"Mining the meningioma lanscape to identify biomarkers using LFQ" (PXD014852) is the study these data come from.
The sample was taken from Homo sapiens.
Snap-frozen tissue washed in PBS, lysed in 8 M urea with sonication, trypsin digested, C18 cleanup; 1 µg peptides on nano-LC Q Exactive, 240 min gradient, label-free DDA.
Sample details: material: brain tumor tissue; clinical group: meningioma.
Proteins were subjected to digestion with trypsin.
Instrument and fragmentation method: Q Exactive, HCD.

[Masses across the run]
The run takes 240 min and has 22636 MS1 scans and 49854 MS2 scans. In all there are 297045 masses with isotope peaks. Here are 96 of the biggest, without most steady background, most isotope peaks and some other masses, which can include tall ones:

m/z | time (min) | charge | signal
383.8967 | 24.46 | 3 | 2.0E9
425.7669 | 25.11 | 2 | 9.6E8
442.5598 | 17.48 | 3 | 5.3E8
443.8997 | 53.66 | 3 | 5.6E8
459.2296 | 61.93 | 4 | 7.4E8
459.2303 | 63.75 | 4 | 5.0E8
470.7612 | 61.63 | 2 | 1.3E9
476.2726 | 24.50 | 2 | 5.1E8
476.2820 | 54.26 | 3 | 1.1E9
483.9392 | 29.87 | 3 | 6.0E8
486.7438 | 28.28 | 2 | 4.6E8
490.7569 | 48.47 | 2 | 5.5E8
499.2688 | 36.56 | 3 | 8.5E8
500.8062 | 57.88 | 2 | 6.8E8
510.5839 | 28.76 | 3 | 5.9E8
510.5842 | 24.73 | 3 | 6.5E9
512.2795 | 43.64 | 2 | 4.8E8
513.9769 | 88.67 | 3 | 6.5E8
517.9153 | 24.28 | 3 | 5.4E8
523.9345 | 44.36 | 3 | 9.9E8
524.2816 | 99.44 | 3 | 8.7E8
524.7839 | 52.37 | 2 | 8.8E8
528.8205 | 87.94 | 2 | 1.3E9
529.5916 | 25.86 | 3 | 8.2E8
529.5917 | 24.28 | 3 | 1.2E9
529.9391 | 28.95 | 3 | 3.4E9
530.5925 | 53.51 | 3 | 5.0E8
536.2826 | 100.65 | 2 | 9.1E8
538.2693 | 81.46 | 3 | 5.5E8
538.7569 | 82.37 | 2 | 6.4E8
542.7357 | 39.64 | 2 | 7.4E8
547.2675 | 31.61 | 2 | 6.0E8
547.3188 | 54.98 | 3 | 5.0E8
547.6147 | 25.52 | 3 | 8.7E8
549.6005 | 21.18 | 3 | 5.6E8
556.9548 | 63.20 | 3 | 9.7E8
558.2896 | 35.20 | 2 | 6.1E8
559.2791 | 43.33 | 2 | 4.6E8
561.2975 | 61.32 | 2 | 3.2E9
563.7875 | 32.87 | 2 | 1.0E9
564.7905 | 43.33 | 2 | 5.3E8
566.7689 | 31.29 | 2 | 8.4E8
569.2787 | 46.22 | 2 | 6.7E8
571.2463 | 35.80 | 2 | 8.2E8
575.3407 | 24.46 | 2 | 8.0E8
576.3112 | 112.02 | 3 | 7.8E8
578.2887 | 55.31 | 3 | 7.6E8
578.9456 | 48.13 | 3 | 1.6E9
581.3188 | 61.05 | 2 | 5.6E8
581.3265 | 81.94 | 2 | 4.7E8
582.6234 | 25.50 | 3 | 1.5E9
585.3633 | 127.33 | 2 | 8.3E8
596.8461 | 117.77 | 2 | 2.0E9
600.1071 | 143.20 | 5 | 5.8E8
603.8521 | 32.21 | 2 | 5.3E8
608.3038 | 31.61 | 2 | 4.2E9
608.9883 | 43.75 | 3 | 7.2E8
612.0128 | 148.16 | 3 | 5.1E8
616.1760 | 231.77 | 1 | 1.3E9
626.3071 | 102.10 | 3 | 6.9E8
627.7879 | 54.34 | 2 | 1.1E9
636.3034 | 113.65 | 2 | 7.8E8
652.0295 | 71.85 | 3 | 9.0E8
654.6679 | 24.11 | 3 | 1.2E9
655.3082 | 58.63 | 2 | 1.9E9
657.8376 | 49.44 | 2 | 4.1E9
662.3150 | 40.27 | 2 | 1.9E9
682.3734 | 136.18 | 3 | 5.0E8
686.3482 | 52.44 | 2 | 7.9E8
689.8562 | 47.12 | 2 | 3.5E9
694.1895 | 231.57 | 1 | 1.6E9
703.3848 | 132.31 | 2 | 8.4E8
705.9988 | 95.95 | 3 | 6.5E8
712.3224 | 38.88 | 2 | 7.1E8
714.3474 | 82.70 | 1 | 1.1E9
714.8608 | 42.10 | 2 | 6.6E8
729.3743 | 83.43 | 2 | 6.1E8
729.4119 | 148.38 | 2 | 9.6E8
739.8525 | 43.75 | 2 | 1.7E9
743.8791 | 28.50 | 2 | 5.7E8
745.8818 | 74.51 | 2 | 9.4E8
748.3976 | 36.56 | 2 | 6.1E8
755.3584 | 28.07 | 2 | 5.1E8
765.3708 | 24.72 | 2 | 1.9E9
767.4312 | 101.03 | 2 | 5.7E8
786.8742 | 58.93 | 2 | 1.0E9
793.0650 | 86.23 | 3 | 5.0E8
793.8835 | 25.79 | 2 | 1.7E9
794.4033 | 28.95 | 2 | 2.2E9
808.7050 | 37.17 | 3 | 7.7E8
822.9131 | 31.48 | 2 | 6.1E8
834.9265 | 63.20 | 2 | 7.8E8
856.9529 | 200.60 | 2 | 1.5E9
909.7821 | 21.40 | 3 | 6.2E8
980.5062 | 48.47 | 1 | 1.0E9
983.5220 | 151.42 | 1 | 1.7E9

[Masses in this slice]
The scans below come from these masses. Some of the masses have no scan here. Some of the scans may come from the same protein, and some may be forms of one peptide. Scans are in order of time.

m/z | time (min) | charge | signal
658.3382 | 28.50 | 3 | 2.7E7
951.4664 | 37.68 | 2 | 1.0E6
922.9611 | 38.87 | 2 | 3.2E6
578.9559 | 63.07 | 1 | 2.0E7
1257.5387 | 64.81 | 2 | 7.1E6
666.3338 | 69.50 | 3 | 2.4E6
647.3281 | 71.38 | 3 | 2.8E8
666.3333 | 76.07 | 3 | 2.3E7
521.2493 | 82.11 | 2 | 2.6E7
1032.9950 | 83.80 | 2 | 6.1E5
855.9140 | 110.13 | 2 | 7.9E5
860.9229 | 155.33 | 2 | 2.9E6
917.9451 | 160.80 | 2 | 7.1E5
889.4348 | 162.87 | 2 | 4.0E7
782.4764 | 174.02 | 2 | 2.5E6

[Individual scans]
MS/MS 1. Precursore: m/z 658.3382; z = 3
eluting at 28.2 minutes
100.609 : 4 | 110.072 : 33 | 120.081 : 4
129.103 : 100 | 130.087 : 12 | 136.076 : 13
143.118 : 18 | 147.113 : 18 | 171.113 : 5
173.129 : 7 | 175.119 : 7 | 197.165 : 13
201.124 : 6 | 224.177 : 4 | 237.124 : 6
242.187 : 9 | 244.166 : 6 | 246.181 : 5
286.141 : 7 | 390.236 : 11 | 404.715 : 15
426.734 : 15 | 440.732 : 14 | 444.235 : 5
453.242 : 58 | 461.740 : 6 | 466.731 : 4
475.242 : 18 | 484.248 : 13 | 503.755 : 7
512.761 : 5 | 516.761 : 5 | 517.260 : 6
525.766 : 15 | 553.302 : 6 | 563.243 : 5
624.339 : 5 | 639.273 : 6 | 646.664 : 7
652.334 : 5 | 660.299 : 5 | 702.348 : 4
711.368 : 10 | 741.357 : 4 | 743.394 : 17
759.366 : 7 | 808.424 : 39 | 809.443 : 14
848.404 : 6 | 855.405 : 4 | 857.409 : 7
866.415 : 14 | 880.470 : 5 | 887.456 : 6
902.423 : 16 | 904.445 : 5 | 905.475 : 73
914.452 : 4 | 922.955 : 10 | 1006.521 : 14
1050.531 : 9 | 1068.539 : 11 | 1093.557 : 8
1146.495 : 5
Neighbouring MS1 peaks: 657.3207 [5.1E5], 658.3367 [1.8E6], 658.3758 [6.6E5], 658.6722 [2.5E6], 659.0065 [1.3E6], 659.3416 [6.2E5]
Match: KLSLEGDHSTPPSAYGSVK, very strong, 99%
Source protein: Annexin A2 (ANXA2, P07355) (or a close relative)
Peak assignments: y1 (147.113); y2 (246.181); y4 (390.236); y5 (553.302); y6 (624.339); y7 (711.368); y8 (808.424); y8 2+ (404.715); y9 (905.475); y9 2+ (453.242); y10 (1006.521); y11 (1093.557); y17 2+ (866.415); y18 2+ (922.955); b2 (242.187); b7 (743.394); b8 2+ (440.732); b9 2+ (484.248); b10 (1068.539); y1-H2O (129.103); y1-NH3 (130.087); y9-H2O 2+ (444.235); y17-H2O 2+ (857.409); y18-NH3 2+ (914.452); b2-H2O (224.177); b9-H2O 2+ (475.242); b10-H2O (1050.531); b10-H2O 2+ (525.766); b14-NH3 2+ (702.348); b17-H2O 2+ (855.405); precursor-H2O 3+ (652.334); int LS-CO (173.129); int LS (201.124); int STP (286.141); immonium H (110.072); immonium Y (136.076)

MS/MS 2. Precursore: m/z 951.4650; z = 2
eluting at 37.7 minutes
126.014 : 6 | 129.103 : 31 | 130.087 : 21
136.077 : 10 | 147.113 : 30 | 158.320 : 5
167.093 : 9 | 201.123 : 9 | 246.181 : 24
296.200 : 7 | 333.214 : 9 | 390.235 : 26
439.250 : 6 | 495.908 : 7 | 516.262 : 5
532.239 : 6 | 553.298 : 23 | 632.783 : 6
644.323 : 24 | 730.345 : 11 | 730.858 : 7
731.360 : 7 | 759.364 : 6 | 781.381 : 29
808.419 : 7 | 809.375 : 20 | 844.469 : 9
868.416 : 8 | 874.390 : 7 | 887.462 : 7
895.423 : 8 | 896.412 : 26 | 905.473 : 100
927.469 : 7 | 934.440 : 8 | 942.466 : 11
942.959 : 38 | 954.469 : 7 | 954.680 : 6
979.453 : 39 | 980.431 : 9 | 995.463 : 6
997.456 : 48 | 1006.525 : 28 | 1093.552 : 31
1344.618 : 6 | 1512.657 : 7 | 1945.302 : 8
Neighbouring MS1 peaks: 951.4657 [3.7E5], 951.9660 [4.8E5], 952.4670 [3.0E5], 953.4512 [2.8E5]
Match: unidentified

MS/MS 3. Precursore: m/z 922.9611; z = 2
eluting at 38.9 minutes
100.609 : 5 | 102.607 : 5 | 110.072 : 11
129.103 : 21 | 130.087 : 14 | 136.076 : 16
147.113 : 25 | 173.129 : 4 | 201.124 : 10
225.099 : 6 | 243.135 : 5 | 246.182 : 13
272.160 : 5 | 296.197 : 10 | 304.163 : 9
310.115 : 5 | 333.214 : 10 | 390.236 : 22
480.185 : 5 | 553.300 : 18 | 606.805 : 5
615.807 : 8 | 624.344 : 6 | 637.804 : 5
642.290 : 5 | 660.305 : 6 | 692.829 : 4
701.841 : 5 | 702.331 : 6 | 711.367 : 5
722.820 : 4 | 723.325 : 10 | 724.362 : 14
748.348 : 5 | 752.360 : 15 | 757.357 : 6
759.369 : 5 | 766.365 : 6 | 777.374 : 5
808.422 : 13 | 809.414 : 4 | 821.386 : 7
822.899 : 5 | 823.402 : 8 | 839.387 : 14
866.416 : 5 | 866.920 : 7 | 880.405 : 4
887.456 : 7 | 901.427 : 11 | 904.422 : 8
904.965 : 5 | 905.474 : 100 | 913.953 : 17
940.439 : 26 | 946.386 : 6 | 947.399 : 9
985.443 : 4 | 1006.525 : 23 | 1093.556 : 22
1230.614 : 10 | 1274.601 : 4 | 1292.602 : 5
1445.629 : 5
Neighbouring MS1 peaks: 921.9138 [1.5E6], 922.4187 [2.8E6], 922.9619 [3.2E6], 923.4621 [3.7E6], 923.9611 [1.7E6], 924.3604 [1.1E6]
Compared with scan 1, the neutral mass is about 128.09 Da lighter. Shared peaks include that scan's y4, y5, y7, y8, y9, y10, y11 and y17 2+. Shifted by that mass: that scan's b10 to 940.439 (b9 here).
Match: LSLEGDHSTPPSAYGSVK, very strong, 99%
Source protein: Annexin A2 (ANXA2, P07355) (or a close relative)
Peak assignments: y1 (147.113); y2 (246.182); y3 (333.214); y4 (390.236); y5 (553.300); y7 (711.367); y8 (808.422); y9 (905.474); y10 (1006.525); y11 (1093.556); y12 (1230.614); y12 2+ (615.807); y14 2+ (701.841); y16 2+ (822.899); y17 2+ (866.416); b2 (201.124); b7 (752.360); b8 (839.387); b9 (940.439); y1-H2O (129.103); y1-NH3 (130.087); y12-H2O 2+ (606.805); y14-H2O 2+ (692.829); y15-H2O 2+ (757.357); b3-H2O (296.197); b8-H2O (821.386); b13-H2O (1274.601); b13-H2O 2+ (637.804); a2 (173.129); a7 (724.362); precursor-H2O 2+ (913.953); int HS (225.099); int LE (243.135); int GDH (310.115); immonium H (110.072); immonium Y (136.076); y16 2+ 13C (823.402); y17 2+ 13C (866.920)

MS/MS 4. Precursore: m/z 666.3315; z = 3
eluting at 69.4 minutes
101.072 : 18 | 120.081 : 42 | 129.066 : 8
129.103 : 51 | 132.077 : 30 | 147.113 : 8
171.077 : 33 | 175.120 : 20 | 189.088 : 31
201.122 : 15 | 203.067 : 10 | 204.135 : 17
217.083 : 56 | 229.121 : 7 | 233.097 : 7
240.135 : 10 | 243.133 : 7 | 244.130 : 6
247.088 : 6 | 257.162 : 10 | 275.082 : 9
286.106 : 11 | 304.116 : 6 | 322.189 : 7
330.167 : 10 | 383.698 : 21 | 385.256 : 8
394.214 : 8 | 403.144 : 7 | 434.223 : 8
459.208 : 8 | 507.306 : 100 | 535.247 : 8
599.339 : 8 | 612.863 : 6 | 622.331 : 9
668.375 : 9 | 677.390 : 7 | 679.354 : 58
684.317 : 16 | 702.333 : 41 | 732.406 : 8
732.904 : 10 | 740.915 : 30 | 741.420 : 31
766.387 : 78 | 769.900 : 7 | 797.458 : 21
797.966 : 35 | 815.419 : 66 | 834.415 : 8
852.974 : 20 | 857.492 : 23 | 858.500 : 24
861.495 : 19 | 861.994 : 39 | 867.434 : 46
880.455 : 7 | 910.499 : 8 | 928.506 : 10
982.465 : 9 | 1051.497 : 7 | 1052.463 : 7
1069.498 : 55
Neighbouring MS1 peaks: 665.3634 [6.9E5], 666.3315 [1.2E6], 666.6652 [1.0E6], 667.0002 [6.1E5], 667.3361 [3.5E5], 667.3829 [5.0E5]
Match: TDLEKDIISDTSGDFRK(+57.02), very weak, 20%; else TDLEKDIISDTSGD(+57.02)FRK, very weak, 5%; else another sequence or form, moderate, 75%
Source protein: Annexin A2 (ANXA2, P07355) (or a close relative), if the peptide is right
Peak assignments (top candidate): y1 (204.135); y3 (507.306); y4 (622.331); y5 (679.354); y6 (766.387); y6 2+ (383.698); y7 (867.434); y7 2+ (434.223); y8 (982.465); y9 (1069.498); y9 2+ (535.247); y13 2+ (769.900); y14 2+ (834.415); b2 (217.083); b3 (330.167); b4 (459.208); b6 (702.333); b7 (815.419); b8 (928.506); y9-H2O (1051.497); y9-NH3 (1052.463); b6-H2O (684.317); b8-H2O (910.499); a2 (189.088); int IS (201.122); int SD (203.067); int DL (229.121); int LE (243.133); int KD (244.130); int SDT-H2O (286.106); int SDT (304.116); immonium F (120.081)

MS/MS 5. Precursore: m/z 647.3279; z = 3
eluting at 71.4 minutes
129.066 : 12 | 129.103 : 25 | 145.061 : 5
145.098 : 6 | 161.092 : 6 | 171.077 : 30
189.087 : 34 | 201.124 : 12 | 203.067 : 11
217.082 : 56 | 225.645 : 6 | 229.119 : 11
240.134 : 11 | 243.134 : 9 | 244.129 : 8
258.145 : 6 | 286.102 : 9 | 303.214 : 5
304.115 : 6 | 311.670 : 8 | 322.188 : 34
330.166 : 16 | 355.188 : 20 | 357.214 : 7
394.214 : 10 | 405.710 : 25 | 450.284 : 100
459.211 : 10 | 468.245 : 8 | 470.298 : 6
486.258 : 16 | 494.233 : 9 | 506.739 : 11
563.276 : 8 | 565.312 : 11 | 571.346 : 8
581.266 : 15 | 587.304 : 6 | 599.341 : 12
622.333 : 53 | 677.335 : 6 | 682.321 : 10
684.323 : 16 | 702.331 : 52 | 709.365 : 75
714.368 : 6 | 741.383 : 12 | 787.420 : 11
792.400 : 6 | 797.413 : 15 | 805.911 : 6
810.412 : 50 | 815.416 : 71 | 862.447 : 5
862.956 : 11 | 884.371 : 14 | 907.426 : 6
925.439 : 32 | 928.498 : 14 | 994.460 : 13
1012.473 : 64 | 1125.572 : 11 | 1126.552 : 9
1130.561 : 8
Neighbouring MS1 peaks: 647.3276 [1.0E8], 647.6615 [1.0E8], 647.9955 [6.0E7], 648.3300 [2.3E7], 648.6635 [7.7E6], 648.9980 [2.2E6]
Match: TDLEKDIISDTSGDFRK, very strong, 99%
Source protein: Annexin A2 (ANXA2, P07355) (or a close relative)
Peak assignments: y2 (303.214); y3 (450.284); y3 2+ (225.645); y4 (565.312); y5 (622.333); y5 2+ (311.670); y6 (709.365); y6 2+ (355.188); y7 (810.412); y7 2+ (405.710); y8 (925.439); y9 (1012.473); y9 2+ (506.739); y10 2+ (563.276); y12 2+ (677.335); y13 2+ (741.383); y14 2+ (805.911); y15 2+ (862.447); b2 (217.082); b3 (330.166); b4 (459.211); b5 (587.304); b6 (702.331); b7 (815.416); b8 (928.498); b10 (1130.561); y1-H2O (129.103); y7-H2O (792.400); y8-H2O (907.426); y9-H2O (994.460); b6-H2O (684.323); b7-H2O (797.413); a2 (189.087); a7 (787.420); int SG (145.061); int IS (201.124); int SD (203.067); int DL (229.119); int EK-H2O (240.134); int LE (243.134); int KD (244.129); int EK (258.145); int SDT-H2O (286.102); int SDT (304.115); int KDI (357.214); int KDII (470.298); int DLEK (486.258); y15 2+ 13C (862.956)

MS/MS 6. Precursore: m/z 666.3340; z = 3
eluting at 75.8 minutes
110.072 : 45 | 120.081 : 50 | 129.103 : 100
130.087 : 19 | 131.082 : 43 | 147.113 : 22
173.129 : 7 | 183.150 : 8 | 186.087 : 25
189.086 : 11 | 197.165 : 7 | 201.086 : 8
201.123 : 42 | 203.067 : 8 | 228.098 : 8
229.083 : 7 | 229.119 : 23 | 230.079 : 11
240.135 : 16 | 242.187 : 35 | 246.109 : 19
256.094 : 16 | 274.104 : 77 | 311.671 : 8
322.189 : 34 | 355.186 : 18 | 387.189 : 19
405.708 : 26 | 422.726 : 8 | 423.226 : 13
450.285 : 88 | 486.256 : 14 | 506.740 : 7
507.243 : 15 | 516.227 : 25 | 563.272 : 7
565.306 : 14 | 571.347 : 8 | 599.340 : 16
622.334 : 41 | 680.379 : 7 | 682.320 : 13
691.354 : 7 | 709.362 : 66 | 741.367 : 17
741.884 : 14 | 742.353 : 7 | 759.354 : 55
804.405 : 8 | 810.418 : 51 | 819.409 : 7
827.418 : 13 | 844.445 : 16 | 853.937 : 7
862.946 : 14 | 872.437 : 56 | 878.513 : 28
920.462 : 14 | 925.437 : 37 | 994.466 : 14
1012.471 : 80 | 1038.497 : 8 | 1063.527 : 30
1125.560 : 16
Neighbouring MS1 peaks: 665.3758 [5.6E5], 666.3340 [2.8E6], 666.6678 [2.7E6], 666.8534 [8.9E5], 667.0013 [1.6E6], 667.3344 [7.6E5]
Compared with scan 5, this peptide measures about 57.02 Da heavier. Shared peaks include scan 5's y5 2+, y6, y6 2+, y7, y7 2+, y8, y9 and y9 2+. Moved by the same mass: that scan's b2 to 274.104, b3 to 387.189, b4 to 516.227, b6 to 759.354, b7 to 872.437.
Match: (+57.02)-TDLEKDIISDTSGDFRK, moderate, 75%; else another sequence or form, very weak, 25%
Source protein: Annexin A2 (ANXA2, P07355) (or a close relative), if the peptide is right
Peak assignments: y1 (147.113); y3 (450.285); y4 (565.306); y5 (622.334); y5 2+ (311.671); y6 (709.362); y6 2+ (355.186); y7 (810.418); y7 2+ (405.708); y8 (925.437); y9 (1012.471); y9 2+ (506.740); y10 (1125.560); b2 (274.104); b3 (387.189); b4 (516.227); b6 (759.354); b7 (872.437); y1-H2O (129.103); y1-NH3 (130.087); y6-H2O (691.354); y9-H2O (994.466); y15-NH3 2+ (853.937); b2-H2O (256.094); a1 (131.082); a2 (246.109); a7 (844.445); int IS-CO (173.129); int TS (189.086); int IS (201.123); int SD (203.067); int DL (229.119); int DLEK (486.256); immonium F (120.081)

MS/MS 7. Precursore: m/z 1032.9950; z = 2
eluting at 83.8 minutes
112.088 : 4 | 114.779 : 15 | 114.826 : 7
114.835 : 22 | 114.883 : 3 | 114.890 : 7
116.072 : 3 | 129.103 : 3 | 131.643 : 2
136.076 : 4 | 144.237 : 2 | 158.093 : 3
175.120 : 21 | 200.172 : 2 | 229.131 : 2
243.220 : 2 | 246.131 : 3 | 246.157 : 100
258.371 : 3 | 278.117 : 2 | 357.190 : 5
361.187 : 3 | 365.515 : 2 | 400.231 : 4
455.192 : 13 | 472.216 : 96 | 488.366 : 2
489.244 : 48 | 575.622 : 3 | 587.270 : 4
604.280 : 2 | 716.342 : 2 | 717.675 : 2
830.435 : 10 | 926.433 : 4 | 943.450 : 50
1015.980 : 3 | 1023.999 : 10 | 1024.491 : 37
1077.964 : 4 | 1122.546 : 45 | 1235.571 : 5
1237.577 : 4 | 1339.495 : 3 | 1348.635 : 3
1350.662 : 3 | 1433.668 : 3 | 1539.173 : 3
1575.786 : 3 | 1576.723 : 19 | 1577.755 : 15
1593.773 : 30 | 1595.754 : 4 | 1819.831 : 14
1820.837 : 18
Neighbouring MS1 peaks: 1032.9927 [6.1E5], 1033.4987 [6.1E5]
Match: RAEDGSVIDYELIDQDAR, very strong, 99%
Source protein: Annexin A2 (ANXA2, P07355)
Peak assignments: y1 (175.120); y2 (246.157); y3 (361.187); y4 (489.244); y5 (604.280); y7 (830.435); y9 (1122.546); y10 (1237.577); y11 (1350.662); y14 (1593.773); b3 (357.190); b4 (472.216); b9 (943.450); b11 (1235.571); b12 (1348.635); b14 (1576.723); b16 (1819.831); y1-NH3 (158.093); y2-NH3 (229.131); y14-H2O (1575.786); y16-NH3 (1820.837); b4-NH3 (455.192); b9-NH3 (926.433); precursor-H2O 2+ (1023.999); precursor-NH3 2+ (1024.491); immonium R-NH3 (112.088); immonium Y (136.076)

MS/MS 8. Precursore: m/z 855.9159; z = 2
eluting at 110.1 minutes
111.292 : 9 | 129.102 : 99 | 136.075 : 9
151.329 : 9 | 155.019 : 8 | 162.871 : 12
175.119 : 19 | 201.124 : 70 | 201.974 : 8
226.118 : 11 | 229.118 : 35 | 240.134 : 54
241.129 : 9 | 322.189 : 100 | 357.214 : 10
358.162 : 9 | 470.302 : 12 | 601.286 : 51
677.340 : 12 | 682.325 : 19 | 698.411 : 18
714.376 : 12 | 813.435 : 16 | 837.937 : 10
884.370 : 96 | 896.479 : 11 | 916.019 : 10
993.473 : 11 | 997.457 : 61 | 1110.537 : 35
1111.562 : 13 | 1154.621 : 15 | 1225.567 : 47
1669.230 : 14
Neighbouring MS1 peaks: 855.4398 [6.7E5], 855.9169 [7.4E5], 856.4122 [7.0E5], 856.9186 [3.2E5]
Match: DLEKDIISDTSGDFR, very strong, 99%
Source protein: Annexin A2 (ANXA2, P07355) (or a close relative)
Peak assignments: y1 (175.119); y2 (322.189); y6 (682.325); y8 (884.370); y9 (997.457); y10 (1110.537); y11 (1225.567); y12 2+ (677.340); b2 (229.118); b3 (358.162); b5 (601.286); b6 (714.376); b8-H2O (896.479); a2 (201.124); int KDI (357.214); int KDII (470.302)

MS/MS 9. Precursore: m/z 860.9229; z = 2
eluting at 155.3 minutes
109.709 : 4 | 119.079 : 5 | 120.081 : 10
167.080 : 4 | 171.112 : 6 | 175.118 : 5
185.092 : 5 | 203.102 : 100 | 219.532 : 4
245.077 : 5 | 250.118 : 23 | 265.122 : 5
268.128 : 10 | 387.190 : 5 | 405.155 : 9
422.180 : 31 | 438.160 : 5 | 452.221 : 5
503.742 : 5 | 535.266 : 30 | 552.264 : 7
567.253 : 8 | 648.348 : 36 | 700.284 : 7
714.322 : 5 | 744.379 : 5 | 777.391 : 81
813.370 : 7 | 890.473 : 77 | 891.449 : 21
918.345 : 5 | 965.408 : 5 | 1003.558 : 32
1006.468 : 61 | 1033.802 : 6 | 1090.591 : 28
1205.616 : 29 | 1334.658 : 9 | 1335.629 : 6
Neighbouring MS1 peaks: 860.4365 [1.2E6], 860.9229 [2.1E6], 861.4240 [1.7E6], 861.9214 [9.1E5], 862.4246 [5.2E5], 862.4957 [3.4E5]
Match: LGTDEDSLIEIIC(+57.02)SR, very strong, 99%
Source protein: Annexin A2 (ANXA2, P07355) (or a close relative)
Peak assignments: y1 (175.118); y3 (422.180); y4 (535.266); y5 (648.348); y6 (777.391); y7 (890.473); y8 (1003.558); y9 (1090.591); y10 (1205.616); y11 (1334.658); b2 (171.112); b4 (387.190); y3-NH3 (405.155); int DE (245.077)

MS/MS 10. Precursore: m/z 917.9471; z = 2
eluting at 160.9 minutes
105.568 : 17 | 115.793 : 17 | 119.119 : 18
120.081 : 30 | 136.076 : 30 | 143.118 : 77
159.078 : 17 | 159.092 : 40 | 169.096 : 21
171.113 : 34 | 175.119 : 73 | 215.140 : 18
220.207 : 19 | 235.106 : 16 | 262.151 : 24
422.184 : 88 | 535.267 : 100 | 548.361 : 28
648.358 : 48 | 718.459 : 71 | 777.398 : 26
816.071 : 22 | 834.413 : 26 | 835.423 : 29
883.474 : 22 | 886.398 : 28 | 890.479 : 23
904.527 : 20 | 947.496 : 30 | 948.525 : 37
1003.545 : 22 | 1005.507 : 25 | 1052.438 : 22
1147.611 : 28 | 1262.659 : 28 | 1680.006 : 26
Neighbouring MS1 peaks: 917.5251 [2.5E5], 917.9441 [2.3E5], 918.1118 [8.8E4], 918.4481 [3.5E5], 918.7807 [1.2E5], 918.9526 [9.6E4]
Compared with scan 9, the neutral mass is about 114.05 Da heavier. Recurring here: scan 9's y1, y3, y4 and y5.
Match: GLGTDEDSLIE(+57.02)IIC(+57.02)SR, weak, 60%; else GLGTDED(+57.02)SLIEIIC(+57.02)SR, very weak, 5%; else another sequence or form, very weak, 35%
Source protein: Annexin A2 (ANXA2, P07355) (or a close relative), if the peptide is right
Peak assignments (top candidate): y1 (175.119); y2 (262.151); y3 (422.184); y4 (535.267); y5 (648.358); y6 (834.413); y7 (947.496); y9 (1147.611); y10 (1262.659); b2 (171.113); a2 (143.118); int GT (159.078)

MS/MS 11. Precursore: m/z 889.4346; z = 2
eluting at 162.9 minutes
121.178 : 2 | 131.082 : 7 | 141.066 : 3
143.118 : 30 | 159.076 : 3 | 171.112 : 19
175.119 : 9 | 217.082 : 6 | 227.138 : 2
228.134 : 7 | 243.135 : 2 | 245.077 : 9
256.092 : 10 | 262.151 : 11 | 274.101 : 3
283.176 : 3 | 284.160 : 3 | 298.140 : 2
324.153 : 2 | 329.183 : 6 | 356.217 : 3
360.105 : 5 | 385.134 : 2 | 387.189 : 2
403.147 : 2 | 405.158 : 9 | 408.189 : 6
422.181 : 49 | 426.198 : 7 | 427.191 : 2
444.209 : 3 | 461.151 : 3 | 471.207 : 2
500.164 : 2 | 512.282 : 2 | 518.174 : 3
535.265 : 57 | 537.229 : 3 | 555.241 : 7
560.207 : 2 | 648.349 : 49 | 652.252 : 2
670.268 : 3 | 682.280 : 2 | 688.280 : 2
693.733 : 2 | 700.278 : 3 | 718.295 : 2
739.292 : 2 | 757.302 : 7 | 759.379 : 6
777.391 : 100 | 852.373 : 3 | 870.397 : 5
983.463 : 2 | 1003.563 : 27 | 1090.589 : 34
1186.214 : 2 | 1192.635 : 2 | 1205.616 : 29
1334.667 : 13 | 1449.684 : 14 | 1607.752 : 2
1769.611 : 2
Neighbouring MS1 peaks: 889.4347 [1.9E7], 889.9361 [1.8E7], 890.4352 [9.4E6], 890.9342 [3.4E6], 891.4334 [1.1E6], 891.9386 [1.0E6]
Relative to scan 9, this peptide measures about 57.02 Da heavier. Recurring here: that scan's y3, y4, y5, y6, y8, y9, y10 and y11. Moved by the same mass: scan 9's b2 to 228.134 (b3 here), b4 to 444.209 (b5 here).
Match: GLGTDEDSLIEIIC(+57.02)SR, very strong, 99%
Source protein: Annexin A2 (ANXA2, P07355) (or a close relative)
Peak assignments: y1 (175.119); y2 (262.151); y3 (422.181); y4 (535.265); y5 (648.349); y6 (777.391); y8 (1003.563); y9 (1090.589); y10 (1205.616); y11 (1334.667); y12 (1449.684); y14 (1607.752); b2 (171.112); b3 (228.134); b4 (329.183); b5 (444.209); b7 (688.280); y3-NH3 (405.158); y6-H2O (759.379); b5-H2O (426.198); b6-H2O (555.241); b7-H2O (670.268); b8-H2O (757.302); b10-H2O (983.463); a2 (143.118); int GT-CO (131.082); int GT-H2O (141.066); int GT (159.076); int TD (217.082); int IE (243.135); int DE (245.077); int GTD-H2O (256.092); int GTD (274.101); int LIE (356.217); int DED (360.105); int LGTD (387.189); int GTDE (403.147); int TDED (461.151)

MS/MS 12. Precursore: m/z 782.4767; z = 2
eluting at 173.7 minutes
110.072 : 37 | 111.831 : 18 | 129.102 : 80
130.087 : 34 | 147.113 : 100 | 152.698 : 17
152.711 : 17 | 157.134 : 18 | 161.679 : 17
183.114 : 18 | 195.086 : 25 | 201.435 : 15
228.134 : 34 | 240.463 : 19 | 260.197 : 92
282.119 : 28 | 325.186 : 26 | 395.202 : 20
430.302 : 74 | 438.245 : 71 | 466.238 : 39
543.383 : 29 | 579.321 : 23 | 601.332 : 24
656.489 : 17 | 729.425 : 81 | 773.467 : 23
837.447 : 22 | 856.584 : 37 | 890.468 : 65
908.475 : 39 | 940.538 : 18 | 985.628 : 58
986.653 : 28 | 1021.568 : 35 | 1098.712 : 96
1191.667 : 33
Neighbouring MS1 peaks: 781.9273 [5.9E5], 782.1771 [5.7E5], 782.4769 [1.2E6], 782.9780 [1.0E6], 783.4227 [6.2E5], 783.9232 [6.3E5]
Match: ALSGHLETVILGLLK, very strong, 99%
Source protein: Annexin A2 (ANXA2, P07355) (or a close relative)
Peak assignments: y1 (147.113); y2 (260.197); y4 (430.302); y5 (543.383); y8 (856.584); y9 (985.628); y10 (1098.712); b5 (466.238); b6 (579.321); b9 (908.475); b10 (1021.568); b12 (1191.667); y1-H2O (129.102); y1-NH3 (130.087); b9-H2O (890.468); a2 (157.134); a5 (438.245); precursor-H2O 2+ (773.467); int GH (195.086); int SGH (282.119); int LSGH (395.202); immonium H (110.072)

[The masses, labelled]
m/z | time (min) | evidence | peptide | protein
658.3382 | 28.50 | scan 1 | KLSLEGDHSTPPSAYGSVK | ANXA2 (or a close relative)
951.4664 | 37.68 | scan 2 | unlabelled | -
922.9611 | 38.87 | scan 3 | LSLEGDHSTPPSAYGSVK | ANXA2 (or a close relative)
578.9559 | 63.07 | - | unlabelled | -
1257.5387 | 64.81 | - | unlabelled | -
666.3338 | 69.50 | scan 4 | TDLEKDIISDTSGDFRK(+57.02) (only a guess) | ANXA2 (or a close relative), if the peptide is right
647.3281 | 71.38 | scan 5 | TDLEKDIISDTSGDFRK | ANXA2 (or a close relative)
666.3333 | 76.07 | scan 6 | (+57.02)-TDLEKDIISDTSGDFRK (uncertain) | ANXA2 (or a close relative), if the peptide is right
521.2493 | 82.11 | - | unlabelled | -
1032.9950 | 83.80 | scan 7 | RAEDGSVIDYELIDQDAR | ANXA2
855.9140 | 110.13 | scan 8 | DLEKDIISDTSGDFR | ANXA2 (or a close relative)
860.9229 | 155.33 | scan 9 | LGTDEDSLIEIIC(+57.02)SR | ANXA2 (or a close relative)
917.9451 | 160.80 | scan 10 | GLGTDEDSLIE(+57.02)IIC(+57.02)SR (uncertain) | ANXA2 (or a close relative), if the peptide is right
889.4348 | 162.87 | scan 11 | GLGTDEDSLIEIIC(+57.02)SR | ANXA2 (or a close relative)
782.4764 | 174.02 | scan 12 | ALSGHLETVILGLLK | ANXA2 (or a close relative)

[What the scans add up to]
- Scans 1, 3, 5, 7, 8, 9, 11 and 12: 8 peptides of Annexin A2 (ANXA2, P07355). These scans cover residues 10-28, 90-104, 120-135, 153-169 and 179-196 of its 339 residues. 7 of the peptides could also come from a close relative. Scans 4, 6 and 10 may belong here too.